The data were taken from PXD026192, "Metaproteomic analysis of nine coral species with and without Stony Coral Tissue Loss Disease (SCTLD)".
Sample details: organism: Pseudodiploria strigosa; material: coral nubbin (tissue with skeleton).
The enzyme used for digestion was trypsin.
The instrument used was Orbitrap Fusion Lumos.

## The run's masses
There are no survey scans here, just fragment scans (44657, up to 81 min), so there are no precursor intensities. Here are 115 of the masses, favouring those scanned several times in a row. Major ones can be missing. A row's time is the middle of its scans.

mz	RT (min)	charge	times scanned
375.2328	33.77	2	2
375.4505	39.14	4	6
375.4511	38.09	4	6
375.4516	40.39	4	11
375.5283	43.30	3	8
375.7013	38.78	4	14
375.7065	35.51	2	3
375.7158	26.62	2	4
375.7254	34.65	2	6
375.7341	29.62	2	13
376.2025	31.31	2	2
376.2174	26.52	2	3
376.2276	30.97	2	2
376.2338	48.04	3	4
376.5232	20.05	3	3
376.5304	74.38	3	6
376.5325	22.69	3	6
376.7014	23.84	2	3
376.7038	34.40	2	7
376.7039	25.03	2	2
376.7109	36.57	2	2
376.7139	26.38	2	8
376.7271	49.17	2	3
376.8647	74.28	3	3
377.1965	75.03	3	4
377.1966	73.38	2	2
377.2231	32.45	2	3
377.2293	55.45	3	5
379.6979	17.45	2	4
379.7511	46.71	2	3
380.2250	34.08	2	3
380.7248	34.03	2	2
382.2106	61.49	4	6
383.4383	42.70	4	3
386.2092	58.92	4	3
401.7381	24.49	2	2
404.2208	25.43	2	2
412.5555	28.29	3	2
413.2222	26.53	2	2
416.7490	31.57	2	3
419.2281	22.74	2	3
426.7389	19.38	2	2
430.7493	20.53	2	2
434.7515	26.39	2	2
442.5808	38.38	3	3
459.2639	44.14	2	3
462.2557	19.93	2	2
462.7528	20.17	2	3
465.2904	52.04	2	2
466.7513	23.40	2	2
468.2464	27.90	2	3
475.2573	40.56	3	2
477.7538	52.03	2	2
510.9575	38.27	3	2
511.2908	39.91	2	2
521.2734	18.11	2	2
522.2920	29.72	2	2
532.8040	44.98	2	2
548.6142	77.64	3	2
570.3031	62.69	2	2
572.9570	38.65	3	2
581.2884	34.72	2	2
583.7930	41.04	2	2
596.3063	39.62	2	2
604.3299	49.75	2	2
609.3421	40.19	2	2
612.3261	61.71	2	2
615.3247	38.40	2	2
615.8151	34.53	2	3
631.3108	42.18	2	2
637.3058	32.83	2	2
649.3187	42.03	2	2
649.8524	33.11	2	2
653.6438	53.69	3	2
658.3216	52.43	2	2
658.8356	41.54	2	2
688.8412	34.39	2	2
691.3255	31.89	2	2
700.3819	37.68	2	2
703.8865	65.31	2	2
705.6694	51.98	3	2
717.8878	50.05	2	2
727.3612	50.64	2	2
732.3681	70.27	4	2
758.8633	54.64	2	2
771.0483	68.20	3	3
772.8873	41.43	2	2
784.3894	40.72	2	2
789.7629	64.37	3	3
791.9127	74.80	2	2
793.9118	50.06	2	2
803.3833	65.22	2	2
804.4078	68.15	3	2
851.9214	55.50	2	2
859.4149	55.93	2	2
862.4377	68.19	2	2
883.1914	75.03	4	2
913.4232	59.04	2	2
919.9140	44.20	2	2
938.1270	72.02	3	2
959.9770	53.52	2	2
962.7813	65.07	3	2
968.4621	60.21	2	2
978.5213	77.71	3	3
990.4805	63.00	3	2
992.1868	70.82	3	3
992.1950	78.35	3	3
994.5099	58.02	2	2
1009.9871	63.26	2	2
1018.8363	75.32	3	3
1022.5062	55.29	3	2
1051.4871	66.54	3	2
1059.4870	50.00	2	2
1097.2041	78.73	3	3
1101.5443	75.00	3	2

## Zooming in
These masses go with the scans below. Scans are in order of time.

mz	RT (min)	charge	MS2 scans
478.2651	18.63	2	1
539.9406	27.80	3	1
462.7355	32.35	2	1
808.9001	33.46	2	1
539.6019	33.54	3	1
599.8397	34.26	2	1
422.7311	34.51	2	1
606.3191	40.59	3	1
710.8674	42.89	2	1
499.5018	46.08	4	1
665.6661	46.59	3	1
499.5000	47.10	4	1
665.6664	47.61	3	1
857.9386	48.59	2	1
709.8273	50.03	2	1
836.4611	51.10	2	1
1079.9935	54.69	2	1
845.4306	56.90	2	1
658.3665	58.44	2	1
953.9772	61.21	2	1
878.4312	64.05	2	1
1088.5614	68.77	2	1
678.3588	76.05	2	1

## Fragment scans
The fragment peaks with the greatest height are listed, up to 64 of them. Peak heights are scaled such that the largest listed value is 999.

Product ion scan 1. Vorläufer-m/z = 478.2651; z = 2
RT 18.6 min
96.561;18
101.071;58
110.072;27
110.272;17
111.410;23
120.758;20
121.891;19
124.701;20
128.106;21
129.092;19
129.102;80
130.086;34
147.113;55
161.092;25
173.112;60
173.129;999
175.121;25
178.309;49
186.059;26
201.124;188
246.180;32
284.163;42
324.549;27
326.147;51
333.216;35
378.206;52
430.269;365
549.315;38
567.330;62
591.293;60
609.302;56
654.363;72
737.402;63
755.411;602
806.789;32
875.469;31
Best candidate: TVTSHPSVK
Reliability: confident, 99%
Matched peaks: {"a2": 173.129, "y7": 755.411, "y4": 430.269, "b2": 201.124, "y1-H2O": 129.102, "y6": 654.363, "y7-H2O": 737.402, "y5": 567.330, "y1": 147.113, "y7++": 378.206, "int TSH": 326.147, "y5++": 284.163, "y5-H2O": 549.315, "y3": 333.216, "y1-NH3": 130.086, "y2": 246.180, "immonium H": 110.072}

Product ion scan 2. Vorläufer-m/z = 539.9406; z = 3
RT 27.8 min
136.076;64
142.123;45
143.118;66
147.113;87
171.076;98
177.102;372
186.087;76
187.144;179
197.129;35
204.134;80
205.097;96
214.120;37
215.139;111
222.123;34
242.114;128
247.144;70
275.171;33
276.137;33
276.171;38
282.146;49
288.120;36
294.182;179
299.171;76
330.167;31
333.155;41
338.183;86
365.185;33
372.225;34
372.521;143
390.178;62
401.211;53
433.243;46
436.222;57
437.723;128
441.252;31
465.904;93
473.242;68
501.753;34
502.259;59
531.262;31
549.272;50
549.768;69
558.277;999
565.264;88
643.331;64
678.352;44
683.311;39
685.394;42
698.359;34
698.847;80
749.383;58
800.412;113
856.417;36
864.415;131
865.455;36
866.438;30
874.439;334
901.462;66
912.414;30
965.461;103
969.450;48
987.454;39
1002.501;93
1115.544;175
Best candidate: GFQGLP(ox)GAP(ox)GRDGTAGK
Reliability: likely, 75%
Matched peaks: {"y12++": 558.277, "a2": 177.102, "y9": 874.439, "y12": 1115.544, "int P(ox)GA": 242.114, "y9++": 437.723, "int P(ox)G": 171.076, "b2": 205.097, "y11": 1002.501, "y1": 147.113, "y2": 204.134, "int QG": 186.087, "int QGL": 299.171, "y12-NH3++": 549.768, "y10++": 473.242, "y14++": 643.331, "b4": 390.178, "y12-H2O++": 549.272, "y5": 433.243, "b3": 333.155, "y11++": 501.753, "y15-H2O++": 698.359, "y3": 275.171}

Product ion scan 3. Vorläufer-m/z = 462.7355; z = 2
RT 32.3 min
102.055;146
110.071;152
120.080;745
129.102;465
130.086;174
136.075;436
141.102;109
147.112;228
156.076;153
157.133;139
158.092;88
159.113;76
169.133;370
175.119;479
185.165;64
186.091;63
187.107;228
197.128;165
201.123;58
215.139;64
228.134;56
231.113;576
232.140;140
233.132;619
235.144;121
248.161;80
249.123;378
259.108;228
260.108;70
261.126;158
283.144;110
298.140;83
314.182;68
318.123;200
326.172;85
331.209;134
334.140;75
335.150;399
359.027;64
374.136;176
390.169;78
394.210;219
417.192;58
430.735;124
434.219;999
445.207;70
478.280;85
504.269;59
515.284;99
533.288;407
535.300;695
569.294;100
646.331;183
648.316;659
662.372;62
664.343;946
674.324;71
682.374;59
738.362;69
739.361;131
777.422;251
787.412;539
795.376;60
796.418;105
Best candidate: M(ox)LEGFVGR
Reliability: confident, 99%
Matched peaks: {"y6": 664.343, "immonium F": 120.080, "y5": 535.300, "a2": 233.132, "y1": 175.119, "y7": 777.422, "y6-H2O": 646.331, "b2-CH4SO": 197.128, "b2": 261.126, "immonium E": 102.055, "y2": 232.140, "y3": 331.209, "precursor-CH4SO++": 430.735, "y1-NH3": 158.092, "y4": 478.280, "b3-CH4SO": 326.172, "b3": 390.169, "int EGF": 334.140, "y3-NH3": 314.182}

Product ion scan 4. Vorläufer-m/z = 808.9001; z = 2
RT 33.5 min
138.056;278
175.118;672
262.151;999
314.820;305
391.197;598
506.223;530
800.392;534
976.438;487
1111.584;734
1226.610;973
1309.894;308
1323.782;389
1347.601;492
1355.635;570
Best candidate: IRELENQLDDESR
Reliability: confident, 99%
Matched peaks: {"y2": 262.151, "b10": 1226.610, "b9": 1111.584, "y1": 175.118, "y3": 391.197, "b11": 1355.635, "precursor-NH3++": 800.392, "y4": 506.223, "y11": 1347.601, "y8": 976.438}

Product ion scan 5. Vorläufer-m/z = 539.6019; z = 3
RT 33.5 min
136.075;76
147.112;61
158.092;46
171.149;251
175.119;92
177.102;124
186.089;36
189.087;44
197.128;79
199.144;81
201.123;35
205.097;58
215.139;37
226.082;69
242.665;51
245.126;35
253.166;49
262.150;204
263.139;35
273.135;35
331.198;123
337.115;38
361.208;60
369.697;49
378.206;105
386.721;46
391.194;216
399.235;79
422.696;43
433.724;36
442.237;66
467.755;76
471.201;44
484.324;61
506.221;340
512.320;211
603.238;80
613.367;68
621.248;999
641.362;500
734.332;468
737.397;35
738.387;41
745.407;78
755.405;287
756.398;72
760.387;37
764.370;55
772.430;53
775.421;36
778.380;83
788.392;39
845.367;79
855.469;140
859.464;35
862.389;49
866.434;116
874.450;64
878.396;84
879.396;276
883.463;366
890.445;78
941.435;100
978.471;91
The same neutral mass as scan 4, in a different charge state and at about the same time. The peaks in common include that scan's y1, y2, y3 and y4.
Best candidate: IRELENQLDDESR
Reliability: confident, 99%
Matched peaks: {"y5": 621.248, "b5": 641.362, "y6": 734.332, "b7": 883.463, "y4": 506.221, "b6": 755.405, "y3": 391.194, "b4": 512.320, "y2": 262.150, "a7": 855.469, "b7-NH3": 866.434, "b6++": 378.206, "y1": 175.119, "y5-H2O": 603.238, "b3": 399.235, "y7-NH3": 845.367, "a5": 613.367, "b7++": 442.237, "a4": 484.324, "b6-NH3++": 369.697, "y7": 862.389, "b2-NH3": 253.166, "y1-NH3": 158.092, "y7-H2O++": 422.696, "b7-NH3++": 433.724, "y2-NH3": 245.126, "b6-H2O": 737.397}

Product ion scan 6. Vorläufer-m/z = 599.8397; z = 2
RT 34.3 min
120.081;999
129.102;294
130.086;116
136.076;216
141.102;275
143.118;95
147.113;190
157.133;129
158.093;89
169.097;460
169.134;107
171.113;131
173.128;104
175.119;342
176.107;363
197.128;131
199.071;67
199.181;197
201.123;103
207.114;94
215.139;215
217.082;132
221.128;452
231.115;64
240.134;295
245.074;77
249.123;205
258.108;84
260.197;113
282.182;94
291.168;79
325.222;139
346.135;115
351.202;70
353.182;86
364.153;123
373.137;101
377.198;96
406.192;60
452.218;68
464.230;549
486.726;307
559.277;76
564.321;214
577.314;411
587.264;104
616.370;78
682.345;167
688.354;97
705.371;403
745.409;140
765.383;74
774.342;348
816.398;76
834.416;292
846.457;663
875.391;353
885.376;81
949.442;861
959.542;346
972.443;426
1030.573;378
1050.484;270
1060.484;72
Best candidate: APAITEEQVIK
Reliability: confident, 99%
Matched peaks: {"y7": 846.457, "b2": 169.097, "y9": 1030.573, "y8": 959.542, "b3": 240.134, "y1-H2O": 129.102, "a2": 141.102, "y10++": 564.321, "y1": 147.113, "y6": 745.409, "y1-NH3": 130.086, "y2": 260.197, "int PAI": 282.182, "y5": 616.370}

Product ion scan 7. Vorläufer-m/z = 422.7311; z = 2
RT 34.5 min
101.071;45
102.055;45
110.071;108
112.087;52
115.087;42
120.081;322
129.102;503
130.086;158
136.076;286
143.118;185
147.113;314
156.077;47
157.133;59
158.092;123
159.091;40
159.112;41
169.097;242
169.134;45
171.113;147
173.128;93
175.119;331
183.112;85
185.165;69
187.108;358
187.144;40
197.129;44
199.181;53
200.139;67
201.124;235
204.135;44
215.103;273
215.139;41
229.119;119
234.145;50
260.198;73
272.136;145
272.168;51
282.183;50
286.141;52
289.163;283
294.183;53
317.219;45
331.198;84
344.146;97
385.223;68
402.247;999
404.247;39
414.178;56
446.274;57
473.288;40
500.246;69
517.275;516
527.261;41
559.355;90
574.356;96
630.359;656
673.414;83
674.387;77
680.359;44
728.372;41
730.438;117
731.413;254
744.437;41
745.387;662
Best candidate: VDLDIGGR
Reliability: confident, 99%
Matched peaks: {"y4": 402.247, "y7": 745.387, "y6": 630.359, "y5": 517.275, "a2": 187.108, "y1": 175.119, "y3": 289.163, "b2": 215.103, "int DL-CO": 201.124, "int IG-CO": 143.118, "int IG": 171.113, "y3-NH3": 272.136, "y1-NH3": 158.092, "int DL": 229.119, "int DLD": 344.146, "y5-NH3": 500.246, "y4-NH3": 385.223, "int DIG": 286.141, "immonium R-NH3": 112.087}

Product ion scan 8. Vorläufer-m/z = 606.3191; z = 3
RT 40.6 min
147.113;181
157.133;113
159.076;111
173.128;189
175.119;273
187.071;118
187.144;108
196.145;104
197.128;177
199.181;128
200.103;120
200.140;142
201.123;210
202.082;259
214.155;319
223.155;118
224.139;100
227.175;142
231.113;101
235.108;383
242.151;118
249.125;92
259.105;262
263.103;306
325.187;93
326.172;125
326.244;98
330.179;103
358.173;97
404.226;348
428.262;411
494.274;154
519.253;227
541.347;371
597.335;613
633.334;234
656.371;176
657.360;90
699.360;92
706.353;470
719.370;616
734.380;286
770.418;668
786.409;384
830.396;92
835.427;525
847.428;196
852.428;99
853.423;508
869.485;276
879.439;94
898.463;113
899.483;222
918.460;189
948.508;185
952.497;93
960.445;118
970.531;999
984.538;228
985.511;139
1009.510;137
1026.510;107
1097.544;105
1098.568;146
Best candidate: ISAAKADLEAQLSDASAR
Reliability: confident, 98%
Matched peaks: {"b10": 970.531, "y7": 719.370, "b12-H2O++": 597.335, "y4": 404.226, "y1": 175.119, "y5": 519.253, "b9": 899.483, "b2": 201.123, "y8": 847.428, "y9": 918.460, "a2": 173.128, "y17++": 852.428, "b4-H2O": 325.187, "y8-NH3": 830.396, "b7": 657.360}

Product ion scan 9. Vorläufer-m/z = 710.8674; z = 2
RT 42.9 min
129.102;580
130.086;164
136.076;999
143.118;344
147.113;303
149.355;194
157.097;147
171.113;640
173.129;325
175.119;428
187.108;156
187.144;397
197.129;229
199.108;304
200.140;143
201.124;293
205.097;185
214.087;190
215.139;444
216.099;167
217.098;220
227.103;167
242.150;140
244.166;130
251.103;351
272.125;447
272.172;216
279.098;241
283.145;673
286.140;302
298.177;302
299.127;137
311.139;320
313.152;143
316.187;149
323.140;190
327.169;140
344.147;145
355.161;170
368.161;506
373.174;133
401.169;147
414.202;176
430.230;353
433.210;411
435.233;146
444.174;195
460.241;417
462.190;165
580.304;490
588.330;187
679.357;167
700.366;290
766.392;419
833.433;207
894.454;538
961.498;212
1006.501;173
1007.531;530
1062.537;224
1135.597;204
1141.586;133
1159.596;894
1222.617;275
Best candidate: TPSQLQSM(ox)IFPR
Reliability: confident, 99%
Matched peaks: {"a2": 171.113, "y7": 894.454, "y8": 1007.531, "y1": 175.119, "y6": 766.392, "b2": 199.108, "b3": 286.140, "y10": 1222.617, "y2": 272.172, "y9": 1135.597, "b4": 414.202, "y5": 679.357, "int PSQ": 313.152}

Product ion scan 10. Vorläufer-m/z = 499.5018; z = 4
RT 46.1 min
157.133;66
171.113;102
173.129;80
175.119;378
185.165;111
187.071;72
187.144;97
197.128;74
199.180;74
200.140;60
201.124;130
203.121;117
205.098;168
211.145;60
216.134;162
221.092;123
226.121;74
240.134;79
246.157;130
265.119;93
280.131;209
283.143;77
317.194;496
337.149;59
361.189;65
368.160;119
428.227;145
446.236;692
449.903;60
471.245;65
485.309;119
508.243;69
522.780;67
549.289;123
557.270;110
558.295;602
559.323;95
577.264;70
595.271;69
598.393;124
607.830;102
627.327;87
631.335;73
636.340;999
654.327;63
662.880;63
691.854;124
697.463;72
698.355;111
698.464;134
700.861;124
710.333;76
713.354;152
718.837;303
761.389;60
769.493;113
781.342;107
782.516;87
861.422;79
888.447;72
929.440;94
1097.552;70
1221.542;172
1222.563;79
Best candidate: SKYESEGVARAEELEAAR
Reliability: possible, 50%
Lower-ranked matches: SKYESEGVARAEEIEAAR [possible, 50%]
Matched peaks for the first candidate: {"y12++": 636.340, "y4": 446.236, "y10++": 558.295, "y3": 317.194, "y1": 175.119, "b13++": 718.837, "b2": 216.134, "y4-H2O": 428.227, "y2": 246.157, "y13-H2O++": 691.854, "y13++": 700.861, "y10-H2O++": 549.289, "b7": 781.342, "int VA": 171.113, "y11++": 607.830, "y5": 559.323, "int EG": 187.071, "y8": 888.447, "b5-H2O": 577.264, "b5": 595.271, "b4": 508.243, "y9++": 522.780, "b3-H2O": 361.189}

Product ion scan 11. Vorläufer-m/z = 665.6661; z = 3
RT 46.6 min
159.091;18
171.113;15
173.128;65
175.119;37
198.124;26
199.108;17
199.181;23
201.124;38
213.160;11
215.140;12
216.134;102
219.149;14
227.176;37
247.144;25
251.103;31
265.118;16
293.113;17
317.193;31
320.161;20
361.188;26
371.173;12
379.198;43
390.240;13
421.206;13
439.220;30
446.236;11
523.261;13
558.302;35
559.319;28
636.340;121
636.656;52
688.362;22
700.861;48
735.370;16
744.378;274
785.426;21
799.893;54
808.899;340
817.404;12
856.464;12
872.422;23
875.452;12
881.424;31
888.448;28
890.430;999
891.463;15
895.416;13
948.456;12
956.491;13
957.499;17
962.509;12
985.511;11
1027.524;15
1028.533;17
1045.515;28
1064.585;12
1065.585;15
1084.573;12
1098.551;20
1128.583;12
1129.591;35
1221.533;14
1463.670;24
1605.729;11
Best candidate: SKYESEGVARAEELEAAR
Reliability: possible, 50%
Lower-ranked matches: SKYESEGVARAEEIEAAR [possible, 50%]
Matched peaks for the first candidate: {"y16++": 890.430, "y15++": 808.899, "y14++": 744.378, "y12++": 636.340, "b2": 216.134, "y15-H2O++": 799.893, "y17+++": 636.656, "y13++": 700.861, "b3": 379.198, "y1": 175.119, "y16-H2O++": 881.424, "y3": 317.193, "y5": 559.319, "y8": 888.448, "b3-H2O": 361.188, "b2-H2O": 198.124, "y6": 688.362, "y10-NH3": 1098.551, "b2-NH3": 199.108, "int YE": 293.113, "y9-NH3 iso1": 1028.533, "int YE-CO": 265.118, "y14-H2O++": 735.370, "int VA": 171.113, "y9-NH3": 1027.524, "int KYE": 421.206, "y7": 817.404, "y4": 446.236}

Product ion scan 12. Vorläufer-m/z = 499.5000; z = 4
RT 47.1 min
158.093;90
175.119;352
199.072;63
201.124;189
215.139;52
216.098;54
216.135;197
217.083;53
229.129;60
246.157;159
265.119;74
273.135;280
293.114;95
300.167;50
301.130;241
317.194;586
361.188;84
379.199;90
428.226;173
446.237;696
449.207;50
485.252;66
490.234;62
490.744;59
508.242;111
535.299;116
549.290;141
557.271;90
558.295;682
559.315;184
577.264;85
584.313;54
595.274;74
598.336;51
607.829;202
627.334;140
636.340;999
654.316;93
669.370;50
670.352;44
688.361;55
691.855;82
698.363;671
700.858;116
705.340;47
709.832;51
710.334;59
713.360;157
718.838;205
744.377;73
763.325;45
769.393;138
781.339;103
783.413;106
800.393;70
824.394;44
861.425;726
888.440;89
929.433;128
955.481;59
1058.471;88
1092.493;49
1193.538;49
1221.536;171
Best candidate: SKYESEGVARAEELEAAR
Reliability: possible, 50%
Lower-ranked matches: SKYESEGVARAEEIEAAR [possible, 50%]
Matched peaks for the first candidate: {"y12++": 636.340, "y4": 446.237, "y10++": 558.295, "y3": 317.194, "y1": 175.119, "b13++": 718.838, "y11++": 607.829, "b2": 216.135, "y4-H2O": 428.226, "y2": 246.157, "y10-H2O++": 549.290, "y12-H2O++": 627.334, "y13++": 700.858, "b4": 508.242, "b7": 781.339, "int YE": 293.114, "b12++": 654.316, "b3": 379.199, "y1-NH3": 158.093, "y8": 888.440, "b5-H2O": 577.264, "b3-H2O": 361.188, "y13-H2O++": 691.855, "b5": 595.274, "int YE-CO": 265.119, "y14++": 744.377, "int ES-H2O": 199.072, "b4-H2O": 490.234, "y2-NH3": 229.129, "b13-H2O++ iso1": 710.334, "y6": 688.361, "int ES": 217.083, "b13-H2O++": 709.832, "y3-NH3": 300.167, "b7-H2O": 763.325, "y6-H2O": 670.352}

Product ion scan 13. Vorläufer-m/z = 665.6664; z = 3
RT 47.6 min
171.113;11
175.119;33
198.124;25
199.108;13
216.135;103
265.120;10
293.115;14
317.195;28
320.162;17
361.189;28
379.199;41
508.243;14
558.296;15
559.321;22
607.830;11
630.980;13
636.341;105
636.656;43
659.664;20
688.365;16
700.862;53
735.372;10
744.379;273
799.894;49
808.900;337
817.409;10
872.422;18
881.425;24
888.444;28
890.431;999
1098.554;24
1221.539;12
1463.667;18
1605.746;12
Best candidate: SKYESEGVARAEELEAAR
Reliability: possible, 50%
Lower-ranked matches: SKYESEGVARAEEIEAAR [possible, 50%]
Matched peaks for the first candidate: {"y16++": 890.431, "y15++": 808.900, "y14++": 744.379, "y12++": 636.341, "b2": 216.135, "y13++": 700.862, "y15-H2O++": 799.894, "y17+++": 636.656, "b3": 379.199, "y1": 175.119, "y8": 888.444, "y3": 317.195, "b3-H2O": 361.189, "b2-H2O": 198.124, "y16-H2O++": 881.425, "y10-NH3": 1098.554, "y5": 559.321, "precursor-H2O+++": 659.664, "y6": 688.365, "y10++": 558.296, "int YE": 293.115, "b4": 508.243, "b2-NH3": 199.108, "int VA": 171.113, "y11++": 607.830, "int YE-CO": 265.120, "y14-H2O++": 735.372, "y7": 817.409}

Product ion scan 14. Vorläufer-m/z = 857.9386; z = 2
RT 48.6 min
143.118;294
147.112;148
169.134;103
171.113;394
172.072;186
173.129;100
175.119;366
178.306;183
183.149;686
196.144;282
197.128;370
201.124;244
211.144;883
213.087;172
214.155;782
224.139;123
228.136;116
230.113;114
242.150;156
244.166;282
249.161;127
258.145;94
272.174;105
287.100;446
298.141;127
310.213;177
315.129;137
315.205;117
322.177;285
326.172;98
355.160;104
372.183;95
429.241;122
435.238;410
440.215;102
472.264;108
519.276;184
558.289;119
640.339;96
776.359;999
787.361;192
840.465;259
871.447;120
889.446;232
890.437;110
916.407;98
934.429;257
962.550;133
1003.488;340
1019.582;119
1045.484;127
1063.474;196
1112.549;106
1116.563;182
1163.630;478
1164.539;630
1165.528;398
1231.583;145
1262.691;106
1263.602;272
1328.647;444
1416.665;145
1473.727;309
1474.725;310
Best candidate: QLPLVTEFNDENAPK
Reliability: confident, 99%
Matched peaks: {"a2": 214.155, "y13 iso1": 1474.725, "y13": 1473.727, "b3-NH3": 322.177, "y2": 244.166, "y11": 1263.602, "y8": 934.429, "y9": 1063.474, "y7": 787.361, "int PLV": 310.213, "b2": 242.150, "y1": 147.112, "int ENA": 315.129, "b2-H2O": 224.139, "y4": 429.241, "y5": 558.289, "y3": 315.205}

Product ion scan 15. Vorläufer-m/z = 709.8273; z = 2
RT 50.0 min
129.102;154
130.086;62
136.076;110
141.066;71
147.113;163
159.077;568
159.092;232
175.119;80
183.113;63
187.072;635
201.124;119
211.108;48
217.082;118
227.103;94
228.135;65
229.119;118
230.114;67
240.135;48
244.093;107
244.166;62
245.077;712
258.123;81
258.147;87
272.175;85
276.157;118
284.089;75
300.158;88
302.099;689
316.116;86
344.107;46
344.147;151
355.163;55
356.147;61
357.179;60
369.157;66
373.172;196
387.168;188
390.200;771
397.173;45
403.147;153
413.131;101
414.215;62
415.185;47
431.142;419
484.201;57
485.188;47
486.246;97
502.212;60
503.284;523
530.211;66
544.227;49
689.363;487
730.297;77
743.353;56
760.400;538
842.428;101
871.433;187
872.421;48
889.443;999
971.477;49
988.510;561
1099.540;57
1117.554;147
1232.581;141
Best candidate: DADEVEAWINEK
Reliability: confident, 99%
Matched peaks: {"y7": 889.443, "y3": 390.200, "int DE": 245.077, "b3": 302.099, "b2": 187.072, "a2": 159.077, "y8": 988.510, "y6": 760.400, "y4": 503.284, "y5": 689.363, "b4": 431.142, "immonium W": 159.092, "y3-NH3": 373.172, "int EAW": 387.168, "y7-H2O": 871.433, "y1": 147.113, "y1-H2O": 129.102, "a4": 403.147, "int DEV": 344.147, "y9": 1117.554, "y10": 1232.581, "int EV-CO": 201.124, "int DE-CO": 217.082, "int EV": 229.119, "y2": 276.157, "int NE": 244.093, "b4-H2O": 413.131, "y8-NH3++": 486.246, "int VEA": 300.158, "y2-H2O": 258.147, "int ADE": 316.116, "int AW": 258.123, "b7": 730.297, "b3-H2O": 284.089, "int EAW-H2O": 369.157, "b5": 530.211, "int IN": 228.135, "y1-NH3": 130.086, "int WIN": 414.215, "int INE": 357.179, "a5": 502.212, "y9-H2O": 1099.540, "y8-NH3": 971.477, "y7-NH3": 872.421, "int EV-H2O": 211.108, "int ADEV": 415.185}

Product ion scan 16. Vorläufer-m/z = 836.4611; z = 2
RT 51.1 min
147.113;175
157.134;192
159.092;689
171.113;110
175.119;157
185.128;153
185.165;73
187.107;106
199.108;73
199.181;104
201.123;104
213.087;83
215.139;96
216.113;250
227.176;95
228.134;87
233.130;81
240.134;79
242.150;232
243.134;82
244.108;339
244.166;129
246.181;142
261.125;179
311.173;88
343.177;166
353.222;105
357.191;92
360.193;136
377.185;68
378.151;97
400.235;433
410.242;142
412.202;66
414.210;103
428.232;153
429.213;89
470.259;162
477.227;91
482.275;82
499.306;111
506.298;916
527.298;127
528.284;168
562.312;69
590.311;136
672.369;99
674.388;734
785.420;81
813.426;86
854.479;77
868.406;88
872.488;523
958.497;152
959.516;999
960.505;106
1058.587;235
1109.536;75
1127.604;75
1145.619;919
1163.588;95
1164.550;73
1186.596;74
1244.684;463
Best candidate: ALGWVSVSPTPAPYVK
Reliability: confident, 99%
Matched peaks: {"y9": 959.516, "y11": 1145.619, "y4": 506.298, "y6": 674.388, "immonium W": 159.092, "y8": 872.488, "y12": 1244.684, "a4": 400.235, "int GW": 244.108, "int GW-CO": 216.113, "y10": 1058.587, "b3": 242.150, "a2": 157.134, "int PY": 261.125, "y1": 147.113, "int PAPYV": 528.284, "int GWV": 343.177, "b4": 428.232, "b2": 185.128, "y2": 246.181, "int PYV": 360.193, "b5": 527.298, "a5": 499.306, "int LG": 171.113, "int VS": 187.107, "int LGW": 357.191, "int PAPY": 429.213, "int PY-CO": 233.130, "y8-H2O": 854.479, "y11-H2O": 1127.604, "int PT": 199.108}

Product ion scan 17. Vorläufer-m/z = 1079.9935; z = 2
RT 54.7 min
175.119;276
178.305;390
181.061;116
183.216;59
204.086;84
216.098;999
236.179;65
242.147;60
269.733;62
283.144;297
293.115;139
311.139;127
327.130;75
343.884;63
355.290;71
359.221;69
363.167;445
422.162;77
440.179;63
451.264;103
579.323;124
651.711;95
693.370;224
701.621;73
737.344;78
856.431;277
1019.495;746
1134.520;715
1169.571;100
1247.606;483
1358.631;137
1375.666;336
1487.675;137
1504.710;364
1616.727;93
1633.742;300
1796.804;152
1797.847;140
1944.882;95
Best candidate: SQFYEEQIDYYNQYIR
Reliability: confident, 99%
Matched peaks: {"b2": 216.098, "y7": 1019.495, "y8": 1134.520, "y9": 1247.606, "b3": 363.167, "y11": 1504.710, "y10": 1375.666, "y12": 1633.742, "int FY-CO": 283.144, "y6": 856.431, "y1": 175.119, "y5": 693.370, "y13": 1796.804, "int YE": 293.115, "y10-NH3": 1358.631, "y11-NH3": 1487.675, "int FY": 311.139, "y4": 579.323, "y3": 451.264, "y12-NH3": 1616.727, "int FYE": 440.179}

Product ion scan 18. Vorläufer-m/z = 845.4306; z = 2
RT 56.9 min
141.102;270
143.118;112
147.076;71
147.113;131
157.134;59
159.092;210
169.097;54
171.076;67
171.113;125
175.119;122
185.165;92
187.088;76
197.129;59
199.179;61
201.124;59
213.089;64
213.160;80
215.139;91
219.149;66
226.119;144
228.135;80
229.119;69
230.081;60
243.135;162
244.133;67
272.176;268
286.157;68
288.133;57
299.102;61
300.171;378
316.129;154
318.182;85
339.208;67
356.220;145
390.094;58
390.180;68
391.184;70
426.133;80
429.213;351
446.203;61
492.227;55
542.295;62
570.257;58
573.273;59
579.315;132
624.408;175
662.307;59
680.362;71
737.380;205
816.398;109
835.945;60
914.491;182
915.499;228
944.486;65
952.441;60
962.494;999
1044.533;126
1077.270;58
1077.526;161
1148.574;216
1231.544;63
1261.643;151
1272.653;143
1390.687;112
Best candidate: IWELADPQGTGFLDK
Reliability: confident, 99%
Matched peaks: {"y9": 962.494, "b2": 300.171, "b3": 429.213, "a2": 272.176, "immonium W": 159.092, "y7": 737.380, "int EL": 243.135, "y10": 1077.526, "int WE": 316.129, "y12": 1261.643, "int PQ": 226.119, "y5": 579.315, "y1": 147.113, "y13": 1390.687, "int EL-CO": 215.139, "int GFL": 318.182, "y6": 680.362, "int LD": 229.119, "y9-H2O": 944.486, "int DP": 213.089, "b4": 542.295, "int LD-CO": 201.124, "int WE-CO": 288.133}

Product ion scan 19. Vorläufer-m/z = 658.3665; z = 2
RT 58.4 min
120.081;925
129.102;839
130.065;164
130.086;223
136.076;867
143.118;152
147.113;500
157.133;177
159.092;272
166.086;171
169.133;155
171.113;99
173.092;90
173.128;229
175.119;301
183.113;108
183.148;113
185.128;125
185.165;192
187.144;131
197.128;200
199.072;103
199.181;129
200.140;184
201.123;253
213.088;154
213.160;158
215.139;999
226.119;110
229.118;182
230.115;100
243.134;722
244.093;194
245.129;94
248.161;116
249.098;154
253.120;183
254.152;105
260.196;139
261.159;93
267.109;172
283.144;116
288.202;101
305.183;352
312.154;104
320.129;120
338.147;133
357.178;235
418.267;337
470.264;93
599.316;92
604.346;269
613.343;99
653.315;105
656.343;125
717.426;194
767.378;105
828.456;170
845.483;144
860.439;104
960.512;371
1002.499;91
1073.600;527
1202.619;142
Best candidate: LELDQLWIGTK
Reliability: confident, 99%
Matched peaks: {"a2": 215.139, "y1-H2O": 129.102, "b2": 243.134, "y9": 1073.600, "y1": 147.113, "y8": 960.512, "y3": 305.183, "y4": 418.267, "immonium W": 159.092, "y5": 604.346, "int LDQ": 357.178, "y1-NH3": 130.086, "y6": 717.426, "y7-NH3": 828.456, "y7": 845.483, "y2": 248.161, "int LDQL": 470.264}

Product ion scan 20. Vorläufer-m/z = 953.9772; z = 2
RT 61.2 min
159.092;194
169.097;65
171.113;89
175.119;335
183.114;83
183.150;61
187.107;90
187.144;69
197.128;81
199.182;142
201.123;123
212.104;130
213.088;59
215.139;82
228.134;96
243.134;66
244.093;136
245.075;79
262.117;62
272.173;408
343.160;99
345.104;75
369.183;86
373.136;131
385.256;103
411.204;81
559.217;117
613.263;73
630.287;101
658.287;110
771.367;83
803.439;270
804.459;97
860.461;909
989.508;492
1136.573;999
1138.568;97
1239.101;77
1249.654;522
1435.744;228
Best candidate: unassigned

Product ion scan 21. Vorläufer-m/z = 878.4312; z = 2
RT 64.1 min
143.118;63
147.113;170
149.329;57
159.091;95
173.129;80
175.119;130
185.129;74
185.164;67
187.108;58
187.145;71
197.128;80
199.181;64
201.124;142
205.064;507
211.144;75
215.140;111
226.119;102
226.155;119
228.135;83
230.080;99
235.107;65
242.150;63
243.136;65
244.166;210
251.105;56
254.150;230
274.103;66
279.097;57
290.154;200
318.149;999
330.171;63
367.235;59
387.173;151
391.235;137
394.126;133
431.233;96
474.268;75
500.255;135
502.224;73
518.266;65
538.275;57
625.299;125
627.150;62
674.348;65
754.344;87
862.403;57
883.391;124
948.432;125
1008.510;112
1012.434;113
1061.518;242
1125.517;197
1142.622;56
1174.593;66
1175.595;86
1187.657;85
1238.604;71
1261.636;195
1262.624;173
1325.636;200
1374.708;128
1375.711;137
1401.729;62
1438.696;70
Best candidate: M(ox)GLLSILEEESM(ox)FPK
Reliability: confident, 99%
Matched peaks: {"b3": 318.149, "b2": 205.064, "y9-CH4SO": 1061.518, "b3-CH4SO": 254.150, "y2": 244.166, "a3": 290.154, "y11": 1325.636, "y9": 1125.517, "y11-CH4SO": 1261.636, "y1": 147.113, "int LS": 201.124, "y3": 391.235, "b5-H2O": 500.255, "y5": 625.299, "y8-CH4SO": 948.432, "y7": 883.391, "y2-H2O": 226.155, "y8": 1012.434, "int LE-CO": 215.140, "b4": 431.233, "y6": 754.344, "int LS-CO": 173.129, "y10": 1238.604, "y12": 1438.696, "b5": 518.266, "int LE": 243.136, "b4-CH4SO": 367.235, "y4": 538.275}

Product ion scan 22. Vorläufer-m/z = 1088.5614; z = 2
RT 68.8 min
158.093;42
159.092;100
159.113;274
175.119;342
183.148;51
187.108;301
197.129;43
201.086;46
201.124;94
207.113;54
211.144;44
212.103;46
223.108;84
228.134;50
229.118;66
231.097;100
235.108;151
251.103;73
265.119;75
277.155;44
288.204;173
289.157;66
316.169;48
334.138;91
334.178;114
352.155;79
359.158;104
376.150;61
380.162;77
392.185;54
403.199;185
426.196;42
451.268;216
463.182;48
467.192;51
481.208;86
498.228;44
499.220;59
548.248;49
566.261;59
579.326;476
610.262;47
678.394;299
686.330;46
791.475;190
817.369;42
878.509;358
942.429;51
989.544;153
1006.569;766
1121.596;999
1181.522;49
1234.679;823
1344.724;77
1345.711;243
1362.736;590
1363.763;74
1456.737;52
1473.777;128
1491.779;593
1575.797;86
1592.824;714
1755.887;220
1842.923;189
Best candidate: SVFSYTEQLDQSLVQYLR
Reliability: probable, 90%
Matched peaks: {"y9": 1121.596, "y10": 1234.679, "y8": 1006.569, "y13": 1592.824, "y12": 1491.779, "y11": 1362.736, "y4": 579.326, "y7": 878.509, "y1": 175.119, "b2": 187.108, "y5": 678.394, "a2": 159.113, "y11-NH3": 1345.711, "y14": 1755.887, "y3": 451.268, "y6": 791.475, "y15": 1842.923, "b4-H2O": 403.199, "y2": 288.204, "y8-NH3": 989.544, "int FS": 235.108, "y12-H2O": 1473.777, "b3": 334.178, "int TEQ": 359.158, "int TE": 231.097, "int SL": 201.124, "y13-NH3": 1575.797, "int SY-CO": 223.108, "y11-H2O": 1344.724, "int YT": 265.119, "int SY": 251.103, "int LD": 229.118, "b5-H2O": 566.261, "int FSYT": 499.220, "int FS-CO": 207.113, "b8": 942.429, "int VQ": 228.134, "b3-H2O": 316.169, "int YL": 277.155, "y1-NH3": 158.093}

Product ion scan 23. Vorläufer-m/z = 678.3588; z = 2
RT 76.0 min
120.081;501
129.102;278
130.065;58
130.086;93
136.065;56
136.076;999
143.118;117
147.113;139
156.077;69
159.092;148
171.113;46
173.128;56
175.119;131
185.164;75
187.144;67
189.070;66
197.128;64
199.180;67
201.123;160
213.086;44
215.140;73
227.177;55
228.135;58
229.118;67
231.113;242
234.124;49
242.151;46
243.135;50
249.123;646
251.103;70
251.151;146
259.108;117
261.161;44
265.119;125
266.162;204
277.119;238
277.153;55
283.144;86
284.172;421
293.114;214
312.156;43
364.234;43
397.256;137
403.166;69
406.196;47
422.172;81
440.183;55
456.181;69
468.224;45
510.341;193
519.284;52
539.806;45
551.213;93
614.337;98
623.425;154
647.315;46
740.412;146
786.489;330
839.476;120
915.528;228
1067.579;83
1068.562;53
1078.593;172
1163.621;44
Best candidate: MGVDIVFASFIR picked at isotope +1
Reliability: likely, 75%
Matched peaks: {"immonium F": 120.081, "y6": 740.412, "y1": 175.119, "y7": 839.476, "y9": 1067.579, "b4": 403.166, "b2": 189.070}

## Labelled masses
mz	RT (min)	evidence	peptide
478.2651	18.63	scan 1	TVTSHPSVK
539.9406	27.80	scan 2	GFQGLP(ox)GAP(ox)GRDGTAGK (uncertain)
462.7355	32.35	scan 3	M(ox)LEGFVGR
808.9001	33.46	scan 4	IRELENQLDDESR
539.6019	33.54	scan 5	IRELENQLDDESR
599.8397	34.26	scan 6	APAITEEQVIK
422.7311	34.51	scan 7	VDLDIGGR
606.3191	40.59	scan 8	ISAAKADLEAQLSDASAR
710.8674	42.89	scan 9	TPSQLQSM(ox)IFPR
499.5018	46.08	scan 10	SKYESEGVARAEELEAAR (I or L uncertain)
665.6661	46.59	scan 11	SKYESEGVARAEELEAAR (I or L uncertain)
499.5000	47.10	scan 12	SKYESEGVARAEELEAAR (I or L uncertain)
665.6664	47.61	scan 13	SKYESEGVARAEELEAAR (I or L uncertain)
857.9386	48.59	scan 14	QLPLVTEFNDENAPK
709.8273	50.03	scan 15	DADEVEAWINEK
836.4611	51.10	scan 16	ALGWVSVSPTPAPYVK
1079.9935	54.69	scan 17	SQFYEEQIDYYNQYIR
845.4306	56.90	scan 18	IWELADPQGTGFLDK
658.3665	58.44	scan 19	LELDQLWIGTK
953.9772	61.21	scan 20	not assigned
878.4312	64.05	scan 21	M(ox)GLLSILEEESM(ox)FPK
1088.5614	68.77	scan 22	SVFSYTEQLDQSLVQYLR
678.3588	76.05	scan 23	MGVDIVFASFIR picked at isotope +1 (uncertain)